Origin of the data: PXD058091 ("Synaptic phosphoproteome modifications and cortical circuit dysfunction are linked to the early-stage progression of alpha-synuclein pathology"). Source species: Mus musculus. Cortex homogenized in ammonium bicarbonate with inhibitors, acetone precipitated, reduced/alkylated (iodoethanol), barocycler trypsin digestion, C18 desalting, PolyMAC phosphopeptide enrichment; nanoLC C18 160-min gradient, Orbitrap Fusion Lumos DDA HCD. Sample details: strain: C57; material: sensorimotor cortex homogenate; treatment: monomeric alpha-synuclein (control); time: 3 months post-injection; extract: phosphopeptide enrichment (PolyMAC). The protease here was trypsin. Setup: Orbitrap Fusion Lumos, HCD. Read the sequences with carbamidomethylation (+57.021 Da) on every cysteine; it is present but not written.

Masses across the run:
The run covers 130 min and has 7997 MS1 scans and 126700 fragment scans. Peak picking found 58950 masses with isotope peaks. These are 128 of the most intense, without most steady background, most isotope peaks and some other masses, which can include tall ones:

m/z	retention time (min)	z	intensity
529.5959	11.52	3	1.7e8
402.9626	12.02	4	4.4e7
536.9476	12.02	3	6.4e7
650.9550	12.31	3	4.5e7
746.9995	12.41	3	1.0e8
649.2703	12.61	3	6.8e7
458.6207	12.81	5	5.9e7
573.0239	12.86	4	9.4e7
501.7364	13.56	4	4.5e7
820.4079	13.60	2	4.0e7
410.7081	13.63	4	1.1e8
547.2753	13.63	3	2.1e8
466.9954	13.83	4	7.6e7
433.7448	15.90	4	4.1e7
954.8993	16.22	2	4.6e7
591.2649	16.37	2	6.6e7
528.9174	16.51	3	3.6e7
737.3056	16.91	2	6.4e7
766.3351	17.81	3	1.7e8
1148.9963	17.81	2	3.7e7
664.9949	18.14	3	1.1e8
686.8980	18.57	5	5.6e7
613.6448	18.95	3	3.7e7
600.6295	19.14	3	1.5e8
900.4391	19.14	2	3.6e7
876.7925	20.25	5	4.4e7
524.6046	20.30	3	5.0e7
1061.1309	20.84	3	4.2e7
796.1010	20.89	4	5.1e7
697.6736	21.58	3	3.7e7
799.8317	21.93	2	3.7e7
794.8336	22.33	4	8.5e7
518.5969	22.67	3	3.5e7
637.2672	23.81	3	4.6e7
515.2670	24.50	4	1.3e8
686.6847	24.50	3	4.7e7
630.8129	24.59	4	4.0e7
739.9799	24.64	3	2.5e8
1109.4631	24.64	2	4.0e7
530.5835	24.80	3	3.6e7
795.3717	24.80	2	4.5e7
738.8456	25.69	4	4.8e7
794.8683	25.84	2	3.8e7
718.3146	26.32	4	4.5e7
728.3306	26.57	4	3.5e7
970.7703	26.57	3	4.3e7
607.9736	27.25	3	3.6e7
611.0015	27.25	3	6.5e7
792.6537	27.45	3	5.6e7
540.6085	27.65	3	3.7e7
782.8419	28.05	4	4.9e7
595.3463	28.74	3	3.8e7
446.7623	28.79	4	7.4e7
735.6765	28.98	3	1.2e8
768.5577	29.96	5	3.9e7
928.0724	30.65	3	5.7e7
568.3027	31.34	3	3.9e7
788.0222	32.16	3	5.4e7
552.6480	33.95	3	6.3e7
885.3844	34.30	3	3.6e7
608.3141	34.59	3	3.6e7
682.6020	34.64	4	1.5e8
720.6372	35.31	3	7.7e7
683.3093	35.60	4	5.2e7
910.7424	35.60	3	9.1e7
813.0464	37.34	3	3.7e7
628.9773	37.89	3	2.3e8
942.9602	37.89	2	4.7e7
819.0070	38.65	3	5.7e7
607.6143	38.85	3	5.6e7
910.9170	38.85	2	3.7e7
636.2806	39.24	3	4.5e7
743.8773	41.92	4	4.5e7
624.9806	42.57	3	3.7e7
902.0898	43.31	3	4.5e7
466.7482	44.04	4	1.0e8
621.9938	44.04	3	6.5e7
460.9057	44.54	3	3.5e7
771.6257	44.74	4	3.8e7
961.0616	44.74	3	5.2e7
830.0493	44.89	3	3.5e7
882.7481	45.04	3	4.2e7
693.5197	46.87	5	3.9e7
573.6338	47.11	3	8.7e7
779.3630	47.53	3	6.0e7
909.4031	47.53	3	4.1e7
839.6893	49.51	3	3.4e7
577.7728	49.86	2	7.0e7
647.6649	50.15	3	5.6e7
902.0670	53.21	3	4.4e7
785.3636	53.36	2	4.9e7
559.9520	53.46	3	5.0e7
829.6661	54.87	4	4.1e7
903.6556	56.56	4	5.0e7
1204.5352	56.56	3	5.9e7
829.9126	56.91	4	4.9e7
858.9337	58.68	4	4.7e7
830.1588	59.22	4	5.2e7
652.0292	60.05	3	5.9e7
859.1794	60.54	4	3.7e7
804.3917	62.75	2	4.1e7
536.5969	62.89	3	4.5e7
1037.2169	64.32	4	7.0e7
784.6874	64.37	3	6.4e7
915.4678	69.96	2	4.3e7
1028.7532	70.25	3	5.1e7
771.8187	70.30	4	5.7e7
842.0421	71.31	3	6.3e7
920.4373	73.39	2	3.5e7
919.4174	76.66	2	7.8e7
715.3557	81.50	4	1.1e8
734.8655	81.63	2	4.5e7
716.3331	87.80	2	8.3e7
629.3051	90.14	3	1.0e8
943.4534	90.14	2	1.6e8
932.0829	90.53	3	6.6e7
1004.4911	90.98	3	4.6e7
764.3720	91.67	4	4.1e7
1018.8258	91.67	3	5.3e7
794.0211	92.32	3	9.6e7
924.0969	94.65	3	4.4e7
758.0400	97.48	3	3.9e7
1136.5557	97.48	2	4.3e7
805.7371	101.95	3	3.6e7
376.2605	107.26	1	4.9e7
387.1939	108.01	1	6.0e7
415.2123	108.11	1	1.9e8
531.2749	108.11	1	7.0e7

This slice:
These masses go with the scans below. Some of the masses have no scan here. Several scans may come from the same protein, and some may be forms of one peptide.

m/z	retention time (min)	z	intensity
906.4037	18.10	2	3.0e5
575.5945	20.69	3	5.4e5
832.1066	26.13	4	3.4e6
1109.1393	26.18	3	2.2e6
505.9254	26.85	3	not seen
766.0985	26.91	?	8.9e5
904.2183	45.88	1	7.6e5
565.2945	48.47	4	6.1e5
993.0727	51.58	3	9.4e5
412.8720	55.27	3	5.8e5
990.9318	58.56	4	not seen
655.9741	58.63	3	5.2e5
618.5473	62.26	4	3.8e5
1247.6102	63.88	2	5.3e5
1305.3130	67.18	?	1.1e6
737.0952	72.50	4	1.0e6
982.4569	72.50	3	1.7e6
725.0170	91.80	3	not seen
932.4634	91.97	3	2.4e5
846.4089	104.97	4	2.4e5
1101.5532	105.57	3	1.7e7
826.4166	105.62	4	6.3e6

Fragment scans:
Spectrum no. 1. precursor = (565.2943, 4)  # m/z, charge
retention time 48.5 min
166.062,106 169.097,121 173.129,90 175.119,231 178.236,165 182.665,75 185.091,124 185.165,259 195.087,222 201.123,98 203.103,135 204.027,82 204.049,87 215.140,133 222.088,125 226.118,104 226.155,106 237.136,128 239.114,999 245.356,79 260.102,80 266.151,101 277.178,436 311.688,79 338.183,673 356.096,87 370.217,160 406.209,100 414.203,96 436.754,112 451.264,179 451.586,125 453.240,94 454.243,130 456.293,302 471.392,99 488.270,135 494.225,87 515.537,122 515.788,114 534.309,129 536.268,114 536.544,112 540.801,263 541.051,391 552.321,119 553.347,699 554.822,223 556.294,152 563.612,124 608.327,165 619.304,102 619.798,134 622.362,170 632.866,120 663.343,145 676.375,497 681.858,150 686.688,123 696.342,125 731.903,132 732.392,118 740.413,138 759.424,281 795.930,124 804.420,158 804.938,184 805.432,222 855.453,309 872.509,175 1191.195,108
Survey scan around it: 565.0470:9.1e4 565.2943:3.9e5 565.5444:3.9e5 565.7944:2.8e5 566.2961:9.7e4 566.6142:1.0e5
Fragment matches:
mz,ion
175.119,y1
456.293,y4
553.347,y5
277.178,y5++
681.858,y12++
239.114,b2
338.183,b3
451.264,b4
552.321,b5
622.362,y6-H3PO4
311.688,y6-H3PO4++
759.424,y7-H3PO4
872.509,y8-H3PO4
436.754,y8-H3PO4++
554.822,y10-H3PO4++
632.866,y12-H3PO4++
740.413,y14-H3PO4++
804.938,y15-H3PO4++
855.453,y16-H3PO4++
534.309,b5-H2O
663.343,b6-H2O
804.420,b15-H3PO4++
540.801,precursor-H3PO4++++
169.097,internal PA
215.140,internal LT
237.136,internal HV
266.151,internal PPA
541.051,precursor-H3PO4++++ 13C
805.432,y15-H3PO4++ 13C
First choice: THVLTEQSGVHVLHS(ph)PPAIR
Assignment confidence: 99%
Alternative assignments: -

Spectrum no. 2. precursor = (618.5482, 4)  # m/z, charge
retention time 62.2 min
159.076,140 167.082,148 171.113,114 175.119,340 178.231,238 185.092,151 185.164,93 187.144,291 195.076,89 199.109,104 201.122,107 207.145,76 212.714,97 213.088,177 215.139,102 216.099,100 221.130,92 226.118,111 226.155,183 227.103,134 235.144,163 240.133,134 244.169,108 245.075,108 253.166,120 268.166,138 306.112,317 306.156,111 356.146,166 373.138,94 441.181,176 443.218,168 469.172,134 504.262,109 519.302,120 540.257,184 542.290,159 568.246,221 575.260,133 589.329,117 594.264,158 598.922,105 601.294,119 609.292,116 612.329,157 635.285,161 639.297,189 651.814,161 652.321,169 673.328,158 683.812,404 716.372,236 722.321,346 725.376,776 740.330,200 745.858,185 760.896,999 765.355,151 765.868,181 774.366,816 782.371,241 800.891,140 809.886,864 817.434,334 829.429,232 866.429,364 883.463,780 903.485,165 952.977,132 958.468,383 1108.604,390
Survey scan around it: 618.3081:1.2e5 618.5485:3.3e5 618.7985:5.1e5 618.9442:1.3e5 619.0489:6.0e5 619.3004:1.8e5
Fragment matches:
mz,ion
175.119,y1
306.156,y2
443.218,y3
542.290,y4
673.328,y5
883.463,y7
1108.604,y9
745.858,y12++
774.366,y13++
809.886,y14++
540.257,y14+++
866.429,y15++
159.076,b2
306.112,b3
469.172,b4
568.246,b5
740.330,b7
589.329,y10-H3PO4++
725.376,y13-H3PO4++
765.355,y13-H2O++
760.896,y14-H3PO4++
800.891,y14-H2O++
817.434,y15-H3PO4++
903.485,y17-H3PO4++
722.321,b7-H2O
441.181,a4
171.113,internal VA
187.144,internal TL-CO
215.139,internal TL
216.099,internal SQ
226.155,internal PK
First choice: TGM(ox)YVATLAGSQS(ph)PKPLMVHMR
Assignment confidence: 95%
Alternative assignments: -

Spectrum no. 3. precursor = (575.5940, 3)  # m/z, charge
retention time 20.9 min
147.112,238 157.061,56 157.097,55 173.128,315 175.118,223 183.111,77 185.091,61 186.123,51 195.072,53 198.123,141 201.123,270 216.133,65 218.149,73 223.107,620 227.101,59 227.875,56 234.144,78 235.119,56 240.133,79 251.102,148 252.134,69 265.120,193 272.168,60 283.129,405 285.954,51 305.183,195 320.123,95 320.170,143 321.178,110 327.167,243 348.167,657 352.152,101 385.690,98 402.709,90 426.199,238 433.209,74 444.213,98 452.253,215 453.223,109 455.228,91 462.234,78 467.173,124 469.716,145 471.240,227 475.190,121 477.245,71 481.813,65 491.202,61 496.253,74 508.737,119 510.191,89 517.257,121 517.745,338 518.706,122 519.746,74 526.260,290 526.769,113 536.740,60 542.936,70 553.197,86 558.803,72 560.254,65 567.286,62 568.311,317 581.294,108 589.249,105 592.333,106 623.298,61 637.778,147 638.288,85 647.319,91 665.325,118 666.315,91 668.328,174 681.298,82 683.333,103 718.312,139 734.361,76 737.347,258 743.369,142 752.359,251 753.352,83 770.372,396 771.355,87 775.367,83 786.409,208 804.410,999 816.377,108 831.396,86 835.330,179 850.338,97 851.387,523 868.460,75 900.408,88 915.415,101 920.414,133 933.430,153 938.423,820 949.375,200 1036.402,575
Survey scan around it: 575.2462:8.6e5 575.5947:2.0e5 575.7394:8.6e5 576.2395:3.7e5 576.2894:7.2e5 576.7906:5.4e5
Fragment matches:
mz,ion
175.118,y1
786.409,y7
589.249,y10++
637.778,y11++
681.298,y12++
251.102,b2
1036.402,b9
518.706,b9++
770.372,y14-H3PO4++
433.209,b4-H2O
938.423,b9-H3PO4
469.716,b9-H3PO4++
223.107,a2
542.936,precursor-H3PO4+++
327.167,internal QTP
First choice: SYISPHSS(ph)PSQTPTR
Assignment confidence: 80%
Alternative assignments: SYISPHS(ph)SPSQTPTR (15%)

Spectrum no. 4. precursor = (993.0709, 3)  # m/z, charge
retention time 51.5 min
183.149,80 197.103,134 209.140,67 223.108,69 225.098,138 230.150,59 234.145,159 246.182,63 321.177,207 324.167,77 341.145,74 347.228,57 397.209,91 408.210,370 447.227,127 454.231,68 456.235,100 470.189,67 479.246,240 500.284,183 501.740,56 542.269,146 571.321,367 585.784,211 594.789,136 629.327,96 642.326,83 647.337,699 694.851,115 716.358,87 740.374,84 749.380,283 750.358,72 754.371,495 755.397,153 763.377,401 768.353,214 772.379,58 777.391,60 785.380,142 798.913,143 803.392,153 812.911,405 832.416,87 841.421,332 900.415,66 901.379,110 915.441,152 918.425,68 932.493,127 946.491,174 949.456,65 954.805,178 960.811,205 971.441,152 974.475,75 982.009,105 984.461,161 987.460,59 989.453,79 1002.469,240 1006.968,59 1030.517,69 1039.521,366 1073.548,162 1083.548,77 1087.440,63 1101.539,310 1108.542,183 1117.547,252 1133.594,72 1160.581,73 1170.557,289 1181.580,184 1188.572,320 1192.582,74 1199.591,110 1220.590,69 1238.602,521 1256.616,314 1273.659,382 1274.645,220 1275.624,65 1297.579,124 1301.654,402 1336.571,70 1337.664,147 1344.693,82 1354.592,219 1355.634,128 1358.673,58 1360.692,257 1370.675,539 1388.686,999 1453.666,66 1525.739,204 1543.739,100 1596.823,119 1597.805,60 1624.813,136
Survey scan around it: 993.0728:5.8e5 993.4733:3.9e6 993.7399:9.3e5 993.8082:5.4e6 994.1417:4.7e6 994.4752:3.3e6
Fragment matches:
mz,ion
246.182,y2
347.228,y3
1543.739,y13
772.379,y13++
1006.968,y17++
1525.739,y13-H2O
763.377,y13-H2O++
First choice: YS(ph)DTTDSDPENEPFDEDQHSQITKV
Assignment confidence: 20%
Alternative assignments: YSDT(ph)TDSDPENEPFDEDQHSQITKV (10%); YSDTTDS(ph)DPENEPFDEDQHSQITKV (10%); YSDTT(ph)DSDPENEPFDEDQHSQITKV (10%)

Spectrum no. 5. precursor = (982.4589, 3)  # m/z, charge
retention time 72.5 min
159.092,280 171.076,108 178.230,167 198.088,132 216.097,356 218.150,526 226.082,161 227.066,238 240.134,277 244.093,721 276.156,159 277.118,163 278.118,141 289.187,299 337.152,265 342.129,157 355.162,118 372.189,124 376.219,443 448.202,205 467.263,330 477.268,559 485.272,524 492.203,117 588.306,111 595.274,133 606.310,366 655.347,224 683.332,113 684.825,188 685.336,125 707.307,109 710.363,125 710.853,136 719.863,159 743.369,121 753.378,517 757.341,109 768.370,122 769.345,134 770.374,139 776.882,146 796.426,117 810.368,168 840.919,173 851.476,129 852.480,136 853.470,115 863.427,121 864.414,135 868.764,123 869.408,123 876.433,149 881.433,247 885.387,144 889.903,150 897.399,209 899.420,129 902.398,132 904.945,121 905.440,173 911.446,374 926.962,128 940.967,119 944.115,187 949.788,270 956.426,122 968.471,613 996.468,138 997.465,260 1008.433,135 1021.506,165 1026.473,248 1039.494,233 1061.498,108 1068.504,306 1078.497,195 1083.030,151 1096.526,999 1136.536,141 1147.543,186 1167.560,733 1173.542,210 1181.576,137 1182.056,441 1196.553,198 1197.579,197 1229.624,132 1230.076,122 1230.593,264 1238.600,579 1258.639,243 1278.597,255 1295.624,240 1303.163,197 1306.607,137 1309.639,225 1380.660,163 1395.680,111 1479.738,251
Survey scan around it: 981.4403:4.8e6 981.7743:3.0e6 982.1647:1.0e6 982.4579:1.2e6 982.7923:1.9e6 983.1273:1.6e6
Fragment matches:
mz,ion
218.150,y2
289.187,y3
376.219,y4
477.268,y5
606.310,y6
753.378,y7
881.433,y8
968.471,y9
1039.494,y10
1096.526,y11
1167.560,y12
1295.624,y13
1479.738,y15
1083.030,y21++
1147.543,y22++
944.115,y26+++
244.093,b2
372.189,b3
485.272,b4
889.903,b15++
588.306,y6-H2O
863.427,y8-H2O
864.414,y8-NH3
1021.506,y10-H2O
1278.597,y13-NH3
1182.056,y23-H3PO4++
1238.600,y24-H3PO4++
226.082,b2-H2O
227.066,b2-NH3
355.162,b3-NH3
467.263,b4-H2O
683.332,b6-H3PO4
796.426,b7-H3PO4
684.825,b12-H3PO4++
776.882,b14-H3PO4++
840.919,b15-H3PO4++
876.433,b16-H3PO4++
904.945,b17-H3PO4++
216.097,a2
949.788,precursor-H3PO4+++
277.118,internal FE
905.440,b17-H3PO4++ 13C
First choice: DQKLS(ph)ELDDRADALQAGASQFETSAAK
Assignment confidence: 99%
Alternative assignments: -

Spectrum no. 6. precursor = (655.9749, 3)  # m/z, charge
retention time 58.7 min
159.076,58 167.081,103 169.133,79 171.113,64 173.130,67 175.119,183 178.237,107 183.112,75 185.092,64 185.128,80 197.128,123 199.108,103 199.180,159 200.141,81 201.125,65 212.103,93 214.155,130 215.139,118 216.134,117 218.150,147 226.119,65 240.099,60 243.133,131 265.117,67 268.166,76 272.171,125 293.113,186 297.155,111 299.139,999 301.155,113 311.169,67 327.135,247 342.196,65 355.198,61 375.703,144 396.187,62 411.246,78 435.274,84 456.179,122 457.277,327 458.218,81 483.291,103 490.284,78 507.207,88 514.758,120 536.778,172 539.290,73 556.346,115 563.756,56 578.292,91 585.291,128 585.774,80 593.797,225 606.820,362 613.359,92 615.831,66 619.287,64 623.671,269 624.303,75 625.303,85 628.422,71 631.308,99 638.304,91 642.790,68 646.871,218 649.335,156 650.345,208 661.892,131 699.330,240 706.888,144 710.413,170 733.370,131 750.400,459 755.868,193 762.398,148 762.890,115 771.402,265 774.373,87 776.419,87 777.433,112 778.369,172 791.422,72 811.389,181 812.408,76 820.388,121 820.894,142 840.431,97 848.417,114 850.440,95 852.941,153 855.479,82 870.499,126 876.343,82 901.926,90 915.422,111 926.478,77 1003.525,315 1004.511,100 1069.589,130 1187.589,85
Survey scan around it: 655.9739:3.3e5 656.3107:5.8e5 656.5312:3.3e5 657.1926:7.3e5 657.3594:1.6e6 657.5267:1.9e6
Fragment matches:
mz,ion
218.150,y2
578.292,y5
649.335,y6
777.433,y7
1003.525,y9
585.774,y10++
642.790,y11++
699.330,y12++
755.868,y13++
820.388,y14++
901.926,y15++
327.135,b2
456.179,b3
200.141,y2-H2O
201.125,y2-NH3
536.778,y10-H3PO4++
593.797,y11-H3PO4++
650.345,y12-H3PO4++
706.888,y13-H3PO4++
771.402,y14-H3PO4++
811.389,y14-H2O++
852.941,y15-H3PO4++
778.369,b6-H2O
299.139,a2
355.198,internal PEK
820.894,y14++ 13C
First choice: YYEILNS(ph)PEKACSLAK
Assignment confidence: 99%
Alternative assignments: -

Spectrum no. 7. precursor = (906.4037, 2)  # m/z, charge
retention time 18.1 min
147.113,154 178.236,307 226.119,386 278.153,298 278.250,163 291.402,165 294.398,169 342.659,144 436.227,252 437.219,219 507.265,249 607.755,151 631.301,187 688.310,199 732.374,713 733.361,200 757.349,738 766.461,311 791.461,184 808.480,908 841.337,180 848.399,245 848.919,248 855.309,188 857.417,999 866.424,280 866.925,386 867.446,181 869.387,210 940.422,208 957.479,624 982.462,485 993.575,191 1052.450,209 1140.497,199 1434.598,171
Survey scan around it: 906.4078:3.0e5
Fragment matches:
mz,ion
147.113,y1
278.153,y2
436.227,y4
507.265,y5
732.374,y7
957.479,y10
855.309,b7
841.337,y16-NH3++
757.349,b7-H3PO4
982.462,b10-H3PO4
857.417,precursor-H3PO4++
226.119,internal PQ
First choice: LSSERDS(ph)PGAPQAGTMK
Assignment confidence: 60%
Alternative assignments: LS(ph)SERDSPGAPQAGTMK (15%); LSS(ph)ERDSPGAPQAGTMK (15%)

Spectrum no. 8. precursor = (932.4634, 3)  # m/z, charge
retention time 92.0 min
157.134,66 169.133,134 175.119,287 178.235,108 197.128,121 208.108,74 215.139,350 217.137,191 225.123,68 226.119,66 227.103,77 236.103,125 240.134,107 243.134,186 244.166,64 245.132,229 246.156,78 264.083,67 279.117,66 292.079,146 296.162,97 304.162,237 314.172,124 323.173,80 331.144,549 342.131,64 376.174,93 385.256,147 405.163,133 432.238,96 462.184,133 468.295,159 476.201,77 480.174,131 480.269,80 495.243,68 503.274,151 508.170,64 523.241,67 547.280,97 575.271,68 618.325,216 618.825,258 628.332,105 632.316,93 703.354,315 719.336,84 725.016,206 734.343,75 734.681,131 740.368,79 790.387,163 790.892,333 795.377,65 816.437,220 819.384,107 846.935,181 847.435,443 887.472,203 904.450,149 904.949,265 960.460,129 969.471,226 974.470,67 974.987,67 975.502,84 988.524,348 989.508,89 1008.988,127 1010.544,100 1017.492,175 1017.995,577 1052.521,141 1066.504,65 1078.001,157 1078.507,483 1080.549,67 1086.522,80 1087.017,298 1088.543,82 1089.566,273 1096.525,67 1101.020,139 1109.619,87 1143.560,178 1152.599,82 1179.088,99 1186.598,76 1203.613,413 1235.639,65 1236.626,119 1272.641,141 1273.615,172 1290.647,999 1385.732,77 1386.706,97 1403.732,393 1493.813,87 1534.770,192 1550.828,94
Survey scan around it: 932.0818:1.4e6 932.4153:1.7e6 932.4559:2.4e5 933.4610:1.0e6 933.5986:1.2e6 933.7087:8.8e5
Fragment matches:
mz,ion
175.119,y1
385.256,y3
974.987,y18++
1080.549,y21++
245.132,b2
376.174,b3
523.241,b4
847.435,b8
468.295,y4-H3PO4
1109.619,y10-H3PO4
1493.813,y14-H3PO4
1550.828,y15-H3PO4
618.325,b5-H2O
1186.598,b12-H2O
217.137,a2
First choice: IMMFIGGPATQGPGMVVGDELKT(ph)PIR
Assignment confidence: 90%
Alternative assignments: -
Looks chimeric with: AVCMLSNTTAIAEAWAR, charge 2, m/z 932.96; its peaks: y2 246.156, b3 331.144, y3 432.238, b4 462.184, y4 503.274, b5 575.271, y5 632.316, y6 703.354, y7 816.437, y8 887.472, y9 988.524, y10 1089.566, y11 1203.613, y12 1290.647, y13 1403.732, y14 1534.770

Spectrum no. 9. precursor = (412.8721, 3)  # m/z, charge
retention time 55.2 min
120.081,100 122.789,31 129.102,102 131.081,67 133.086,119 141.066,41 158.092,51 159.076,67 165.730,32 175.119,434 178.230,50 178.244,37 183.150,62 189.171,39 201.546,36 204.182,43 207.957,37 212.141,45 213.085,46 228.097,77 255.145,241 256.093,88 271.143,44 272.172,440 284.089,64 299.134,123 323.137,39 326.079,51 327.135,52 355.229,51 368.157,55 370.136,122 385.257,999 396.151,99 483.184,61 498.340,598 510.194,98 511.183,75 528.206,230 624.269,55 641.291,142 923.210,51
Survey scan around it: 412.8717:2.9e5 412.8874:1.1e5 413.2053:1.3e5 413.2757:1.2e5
Fragment matches:
mz,ion
175.119,y1
272.172,y2
385.257,y3
498.340,y4
159.076,b2
158.092,y1-NH3
255.145,y2-NH3
141.066,b2-H2O
228.097,b3-H3PO4
299.134,b4-H3PO4
528.206,b6-H3PO4
641.291,b7-H3PO4
131.081,a2
First choice: SAS(ph)ADNLILPR
Assignment confidence: 70%
Alternative assignments: S(ph)ASADNLILPR (30%)

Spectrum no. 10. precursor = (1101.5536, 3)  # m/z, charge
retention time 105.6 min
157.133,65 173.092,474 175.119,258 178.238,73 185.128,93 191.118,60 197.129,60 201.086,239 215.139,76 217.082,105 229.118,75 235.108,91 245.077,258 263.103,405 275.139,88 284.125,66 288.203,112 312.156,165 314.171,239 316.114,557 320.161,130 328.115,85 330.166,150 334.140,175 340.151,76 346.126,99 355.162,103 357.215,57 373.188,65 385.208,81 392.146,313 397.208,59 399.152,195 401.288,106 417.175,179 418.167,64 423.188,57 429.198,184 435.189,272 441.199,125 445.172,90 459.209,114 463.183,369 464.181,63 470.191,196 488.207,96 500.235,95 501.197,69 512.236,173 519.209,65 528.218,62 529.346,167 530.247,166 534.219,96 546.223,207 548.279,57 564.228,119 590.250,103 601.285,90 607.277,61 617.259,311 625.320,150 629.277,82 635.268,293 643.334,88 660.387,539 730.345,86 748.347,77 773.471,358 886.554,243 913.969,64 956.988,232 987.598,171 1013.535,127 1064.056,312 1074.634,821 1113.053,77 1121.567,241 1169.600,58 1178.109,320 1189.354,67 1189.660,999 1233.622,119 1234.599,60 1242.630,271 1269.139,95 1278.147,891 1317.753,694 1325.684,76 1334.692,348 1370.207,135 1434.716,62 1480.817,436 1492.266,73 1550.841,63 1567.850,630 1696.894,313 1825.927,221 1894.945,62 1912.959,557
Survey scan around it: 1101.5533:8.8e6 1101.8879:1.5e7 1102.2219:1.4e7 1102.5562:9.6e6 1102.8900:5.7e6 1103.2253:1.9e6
Fragment matches:
mz,ion
175.119,y1
288.203,y2
401.288,y3
529.346,y4
660.387,y5
773.471,y6
886.554,y7
987.598,y8
1074.634,y9
1189.660,y10
1317.753,y11
1480.817,y12
1567.850,y13
1696.894,y14
1825.927,y15
1912.959,y16
956.988,y16++
1013.535,y17++
1064.056,y18++
1121.567,y19++
1178.109,y20++
1242.630,y21++
1278.147,y22++
1334.692,y23++
1370.207,y24++
1434.716,y25++
173.092,b2
320.161,b3
435.189,b4
564.228,b5
635.268,b6
748.347,b7
1894.945,y16-H2O
1113.053,y19-NH3++
1169.600,y20-NH3++
1233.622,y21-H2O++
1269.139,y22-H2O++
1325.684,y23-H2O++
417.175,b4-H2O
546.223,b5-H2O
617.259,b6-H2O
730.345,b7-H2O
157.133,internal AI-CO
185.128,internal AI
197.129,internal TL-H2O
201.086,internal EA
215.139,internal TL
217.082,internal DT
229.118,internal LD
235.108,internal FD-CO
245.077,internal DE
263.103,internal FD
312.156,internal LDT-H2O
314.171,internal EAI
316.114,internal DEA
328.115,internal SEE-H2O
330.166,internal LDT
334.140,internal AFD
346.126,internal SEE
373.188,internal IMQ
385.208,internal EAIA
392.146,internal FDE
429.198,internal DEAI
459.209,internal ELDT
463.183,internal AFDE
First choice: TAFDEAIAELDTLSEESYKDSTLIMQLLR
Assignment confidence: 99%
Alternative assignments: -

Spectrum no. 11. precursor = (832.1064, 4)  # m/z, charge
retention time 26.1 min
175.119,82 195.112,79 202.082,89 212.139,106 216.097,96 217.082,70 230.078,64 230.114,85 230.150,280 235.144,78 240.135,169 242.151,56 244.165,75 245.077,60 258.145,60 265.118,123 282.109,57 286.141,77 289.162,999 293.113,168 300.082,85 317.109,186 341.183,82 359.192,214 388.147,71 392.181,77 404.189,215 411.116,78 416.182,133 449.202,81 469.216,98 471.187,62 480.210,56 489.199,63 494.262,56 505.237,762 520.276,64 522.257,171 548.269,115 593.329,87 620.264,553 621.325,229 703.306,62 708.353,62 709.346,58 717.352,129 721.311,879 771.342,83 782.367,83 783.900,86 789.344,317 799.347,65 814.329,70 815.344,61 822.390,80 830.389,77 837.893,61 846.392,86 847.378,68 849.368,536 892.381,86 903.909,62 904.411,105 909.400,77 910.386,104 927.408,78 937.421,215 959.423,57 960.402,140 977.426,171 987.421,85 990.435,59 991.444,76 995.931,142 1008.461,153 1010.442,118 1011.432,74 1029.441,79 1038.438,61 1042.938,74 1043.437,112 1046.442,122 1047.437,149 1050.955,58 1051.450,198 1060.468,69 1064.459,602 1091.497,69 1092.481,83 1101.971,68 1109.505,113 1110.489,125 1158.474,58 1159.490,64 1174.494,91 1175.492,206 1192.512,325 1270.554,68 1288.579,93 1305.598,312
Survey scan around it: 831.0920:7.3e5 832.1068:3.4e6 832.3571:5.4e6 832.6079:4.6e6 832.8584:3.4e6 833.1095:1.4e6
Fragment matches:
mz,ion
175.119,y1
289.162,y3
404.189,y4
505.237,y5
620.264,y6
721.311,y7
849.368,y8
977.426,y9
1064.459,y10
1192.512,y11
1305.598,y12
717.352,y13++
846.392,y15++
903.909,y16++
230.150,b2
359.192,b3
522.257,b4
621.325,b5
708.353,b6
822.390,b7
937.421,b8
469.216,b8++
1008.461,b9
1109.505,b10
703.306,y7-H2O
416.182,y8-H2O++
959.423,y9-H2O
960.402,y9-NH3
480.210,y9-H2O++
1046.442,y10-H2O
1047.437,y10-NH3
1174.494,y11-H2O
1175.492,y11-NH3
1288.579,y12-NH3
995.931,y18-H3PO4++
1110.489,y20-H3PO4++
212.139,b2-H2O
341.183,b3-H2O
991.444,b9-NH3
1091.497,b10-H2O
1092.481,b10-NH3
494.262,a4
593.329,a5
202.082,internal SN
216.097,internal QS
217.082,internal TD
230.078,internal ND
230.114,internal TQ
240.135,internal KE-H2O
242.151,internal LQ
245.077,internal DE
258.145,internal KE
265.118,internal EY-CO
293.113,internal EY
317.109,internal SND
388.147,internal SNDA
392.181,internal EYV
520.276,internal KEYV
904.411,y16++ 13C
First choice: TKEYVSNDATQS(ph)DDEEKLQSQQTDTDGGR
Assignment confidence: 99%
Alternative assignments: -

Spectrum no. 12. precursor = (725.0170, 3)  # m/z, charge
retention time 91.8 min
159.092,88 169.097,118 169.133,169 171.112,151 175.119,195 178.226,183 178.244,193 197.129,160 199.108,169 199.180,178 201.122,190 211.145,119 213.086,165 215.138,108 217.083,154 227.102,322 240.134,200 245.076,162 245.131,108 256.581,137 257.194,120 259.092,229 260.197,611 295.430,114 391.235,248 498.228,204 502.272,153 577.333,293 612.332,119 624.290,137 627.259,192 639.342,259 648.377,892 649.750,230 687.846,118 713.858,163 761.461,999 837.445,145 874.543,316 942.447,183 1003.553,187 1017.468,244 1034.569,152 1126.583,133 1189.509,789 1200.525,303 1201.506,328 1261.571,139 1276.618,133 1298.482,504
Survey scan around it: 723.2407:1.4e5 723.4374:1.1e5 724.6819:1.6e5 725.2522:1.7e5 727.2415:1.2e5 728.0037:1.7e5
Fragment matches:
mz,ion
260.197,y2
391.235,y3
577.333,y5
648.377,y6
761.461,y7
874.543,y8
1298.482,b11
649.750,b11++
1200.525,b11-H3PO4
First choice: S(ph)NSGRELTDEEILASVMIK picked at isotope +1
Assignment confidence: 75%
Alternative assignments: SNS(ph)GRELTDEEILASVMIK picked at isotope +1 (5%); SNSGRELT(ph)DEEILASVMIK picked at isotope +1 (5%)

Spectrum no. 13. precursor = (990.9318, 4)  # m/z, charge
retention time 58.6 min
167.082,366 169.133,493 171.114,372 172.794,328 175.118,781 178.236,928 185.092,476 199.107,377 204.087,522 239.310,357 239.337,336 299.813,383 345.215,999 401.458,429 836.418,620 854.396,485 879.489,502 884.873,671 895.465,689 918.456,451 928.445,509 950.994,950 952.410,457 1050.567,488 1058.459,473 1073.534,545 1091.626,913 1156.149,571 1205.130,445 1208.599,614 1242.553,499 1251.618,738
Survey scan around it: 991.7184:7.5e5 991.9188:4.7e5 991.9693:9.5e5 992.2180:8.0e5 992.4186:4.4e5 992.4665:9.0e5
Fragment matches: nothing assigned
First choice: unassigned

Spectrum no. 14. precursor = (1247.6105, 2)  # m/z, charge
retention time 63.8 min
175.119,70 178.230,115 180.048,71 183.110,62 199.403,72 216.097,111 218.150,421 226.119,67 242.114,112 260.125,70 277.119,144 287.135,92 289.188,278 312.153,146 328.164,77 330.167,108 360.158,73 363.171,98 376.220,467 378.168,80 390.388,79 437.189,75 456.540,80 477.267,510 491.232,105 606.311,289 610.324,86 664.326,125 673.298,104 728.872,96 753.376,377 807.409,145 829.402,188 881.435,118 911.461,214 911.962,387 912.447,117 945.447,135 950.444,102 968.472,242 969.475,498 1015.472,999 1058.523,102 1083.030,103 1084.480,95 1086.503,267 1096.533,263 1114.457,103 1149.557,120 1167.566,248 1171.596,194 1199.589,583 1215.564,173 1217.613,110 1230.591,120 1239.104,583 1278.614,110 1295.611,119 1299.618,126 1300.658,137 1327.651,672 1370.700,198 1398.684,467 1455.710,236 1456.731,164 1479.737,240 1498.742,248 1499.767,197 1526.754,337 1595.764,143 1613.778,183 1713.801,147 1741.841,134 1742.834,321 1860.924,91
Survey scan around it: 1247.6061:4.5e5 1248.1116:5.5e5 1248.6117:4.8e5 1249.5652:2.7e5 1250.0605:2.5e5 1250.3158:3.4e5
Compared with scan 5, this peptide measures about 451.15 Da lighter. The peaks in common include scan 5's y7, y8, y9, y11, y12, y13, y15 and y21++. Moved by the same mass, divided by the ion's charge: that scan's b15++ to 664.326 (b12++ here).
Fragment matches:
mz,ion
218.150,y2
289.188,y3
376.220,y4
477.267,y5
606.311,y6
753.376,y7
881.435,y8
968.472,y9
1096.533,y11
1167.566,y12
1295.611,y13
1479.737,y15
911.461,y18++
1083.030,y21++
330.167,b3
673.298,b6
829.402,b7
1015.472,b9
1086.503,b10
1199.589,b11
1327.651,b12
664.326,b12++
1398.684,b13
1455.710,b14
1526.754,b15
1613.778,b16
1741.841,b17
1149.557,y12-H2O
1278.614,y13-NH3
183.110,b2-H2O
312.153,b3-H2O
1595.764,b16-H2O
1171.596,a11
1370.700,a13
1239.104,precursor-NH3++
216.097,internal SQ
242.114,internal TSA-H2O
260.125,internal TSA
277.119,internal FE
287.135,internal ASQ
328.164,internal QAGA
360.158,internal FET-H2O
378.168,internal FET
911.962,y18++ 13C
First choice: LSELDDRADALQAGASQFETSAAK
Assignment confidence: 99%
Alternative assignments: -

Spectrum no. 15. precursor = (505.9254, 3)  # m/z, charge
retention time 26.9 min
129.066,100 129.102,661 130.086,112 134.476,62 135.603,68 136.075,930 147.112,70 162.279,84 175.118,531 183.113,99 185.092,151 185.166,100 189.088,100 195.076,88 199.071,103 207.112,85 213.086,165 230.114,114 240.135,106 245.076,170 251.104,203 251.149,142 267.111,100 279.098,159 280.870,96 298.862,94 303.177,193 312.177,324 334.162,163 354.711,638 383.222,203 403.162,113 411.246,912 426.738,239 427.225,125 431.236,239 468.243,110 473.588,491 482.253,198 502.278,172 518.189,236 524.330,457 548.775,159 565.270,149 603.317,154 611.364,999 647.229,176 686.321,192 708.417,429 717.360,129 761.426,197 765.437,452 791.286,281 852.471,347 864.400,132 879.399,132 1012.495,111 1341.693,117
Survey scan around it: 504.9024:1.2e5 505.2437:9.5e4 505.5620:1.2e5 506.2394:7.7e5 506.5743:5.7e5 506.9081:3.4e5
Fragment matches:
mz,ion
175.118,y1
303.177,y3
431.236,y4
502.278,y5
603.317,y6
717.360,y7
686.321,b6
240.135,b2-H2O
First choice: KEPMEALNTAQGAR
Assignment confidence: 90%
Alternative assignments: -
Looks chimeric with: QEYDESGPSIVHR, charge 3, m/z 506.24; its peaks: y2 312.177, y3 411.246, y4 524.330, y5 611.364, y6 708.417, y7 765.437, y8 852.471

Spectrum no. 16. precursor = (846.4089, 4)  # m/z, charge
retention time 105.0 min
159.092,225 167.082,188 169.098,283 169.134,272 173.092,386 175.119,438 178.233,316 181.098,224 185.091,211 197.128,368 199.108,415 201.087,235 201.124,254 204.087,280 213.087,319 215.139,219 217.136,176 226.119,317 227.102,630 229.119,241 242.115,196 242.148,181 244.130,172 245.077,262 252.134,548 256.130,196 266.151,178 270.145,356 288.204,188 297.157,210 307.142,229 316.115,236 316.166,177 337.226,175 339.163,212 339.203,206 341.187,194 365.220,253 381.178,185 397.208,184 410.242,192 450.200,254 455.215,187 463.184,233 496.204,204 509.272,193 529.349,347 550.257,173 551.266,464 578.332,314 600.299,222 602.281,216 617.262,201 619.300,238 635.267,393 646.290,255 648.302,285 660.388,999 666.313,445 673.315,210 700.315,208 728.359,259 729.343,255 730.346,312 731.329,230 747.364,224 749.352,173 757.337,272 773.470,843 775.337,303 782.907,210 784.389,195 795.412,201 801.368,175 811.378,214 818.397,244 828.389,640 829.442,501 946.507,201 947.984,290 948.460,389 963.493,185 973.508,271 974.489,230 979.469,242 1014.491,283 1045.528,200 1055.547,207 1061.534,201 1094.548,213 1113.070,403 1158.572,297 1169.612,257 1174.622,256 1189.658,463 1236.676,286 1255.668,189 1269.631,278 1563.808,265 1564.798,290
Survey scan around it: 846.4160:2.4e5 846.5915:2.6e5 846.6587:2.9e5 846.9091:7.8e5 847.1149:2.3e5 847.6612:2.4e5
Relative to scan 10, this peptide measures about 79.97 Da heavier. Shared peaks include scan 10's b2, b6, y1, y2, y4, y5, y6 and y10.
Fragment matches:
mz,ion
175.119,y1
288.204,y2
529.349,y4
660.388,y5
773.470,y6
1189.658,y10
173.092,b2
635.267,b6
947.984,y16-H3PO4++
617.262,b6-H2O
730.346,b7-H2O
801.368,b8-H2O
First choice: TAFDEAIAELDTLSEES(ph)YKDSTLIMQLLR
Assignment confidence: 50%
Alternative assignments: TAFDEAIAELDTLS(ph)EESYKDSTLIMQLLR (30%)

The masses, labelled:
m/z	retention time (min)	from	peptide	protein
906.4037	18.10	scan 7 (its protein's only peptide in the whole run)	LSSERDS(ph)PGAPQAGTMK (site uncertain)	Erich5 (rests on one peptide)
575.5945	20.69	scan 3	SYISPHSS(ph)PSQTPTR (site uncertain)	a variant or close relative of Atg2b
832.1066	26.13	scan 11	TKEYVSNDATQS(ph)DDEEKLQSQQTDTDGGR	Wdr44
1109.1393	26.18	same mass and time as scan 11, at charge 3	TKEYVSNDATQS(ph)DDEEKLQSQQTDTDGGR	Wdr44
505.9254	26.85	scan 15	KEPMEALNTAQGAR	Tmem65
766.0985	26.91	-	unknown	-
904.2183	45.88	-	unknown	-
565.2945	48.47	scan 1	THVLTEQSGVHVLHS(ph)PPAIR	Mtcl1
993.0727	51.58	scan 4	YS(ph)DTTDSDPENEPFDEDQHSQITKV (only a guess)	Pten, if the peptide is right
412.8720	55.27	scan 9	SAS(ph)ADNLILPR (site uncertain)	Ccny
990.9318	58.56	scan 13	unknown	-
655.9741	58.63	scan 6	YYEILNS(ph)PEKACSLAK	Ywhaz (or a close relative)
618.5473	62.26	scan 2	TGM(ox)YVATLAGSQS(ph)PKPLMVHMR	Slc6a7
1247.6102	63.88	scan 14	LSELDDRADALQAGASQFETSAAK	Vamp2 (or a close relative)
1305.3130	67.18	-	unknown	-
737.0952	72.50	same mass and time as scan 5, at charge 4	DQKLS(ph)ELDDRADALQAGASQFETSAAK	Vamp2 (or a close relative)
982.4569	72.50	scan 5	DQKLS(ph)ELDDRADALQAGASQFETSAAK	Vamp2 (or a close relative)
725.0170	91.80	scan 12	S(ph)NSGRELTDEEILASVMIK picked at isotope +1 (site uncertain)	Wdr44
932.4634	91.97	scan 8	IMMFIGGPATQGPGMVVGDELKT(ph)PIR	Sec23a
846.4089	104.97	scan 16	TAFDEAIAELDTLSEES(ph)YKDSTLIMQLLR (uncertain)	Ywhaz, if the peptide is right
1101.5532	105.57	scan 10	TAFDEAIAELDTLSEESYKDSTLIMQLLR	Ywhaz
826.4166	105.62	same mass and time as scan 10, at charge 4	TAFDEAIAELDTLSEESYKDSTLIMQLLR	Ywhaz

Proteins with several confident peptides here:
- Scans 5 and 14: 2 peptides of Vesicle-associated membrane protein 2 (Vamp2, P63044). These scans cover residues 57-83 of its 116 residues. Each could also come from a close relative.
- Scans 6 and 10: 2 peptides of 14-3-3 protein zeta/delta (Ywhaz, P63101). These scans cover residues 178-222 of its 245 residues. 1 of the peptides could also come from a close relative. Scan 16 may belong here too.
- Scans 11 and 12: 2 peptides of WD repeat-containing protein 44 (Wdr44, Q6NVE8). These scans cover residues 344-362 and 394-422 of its 915 residues.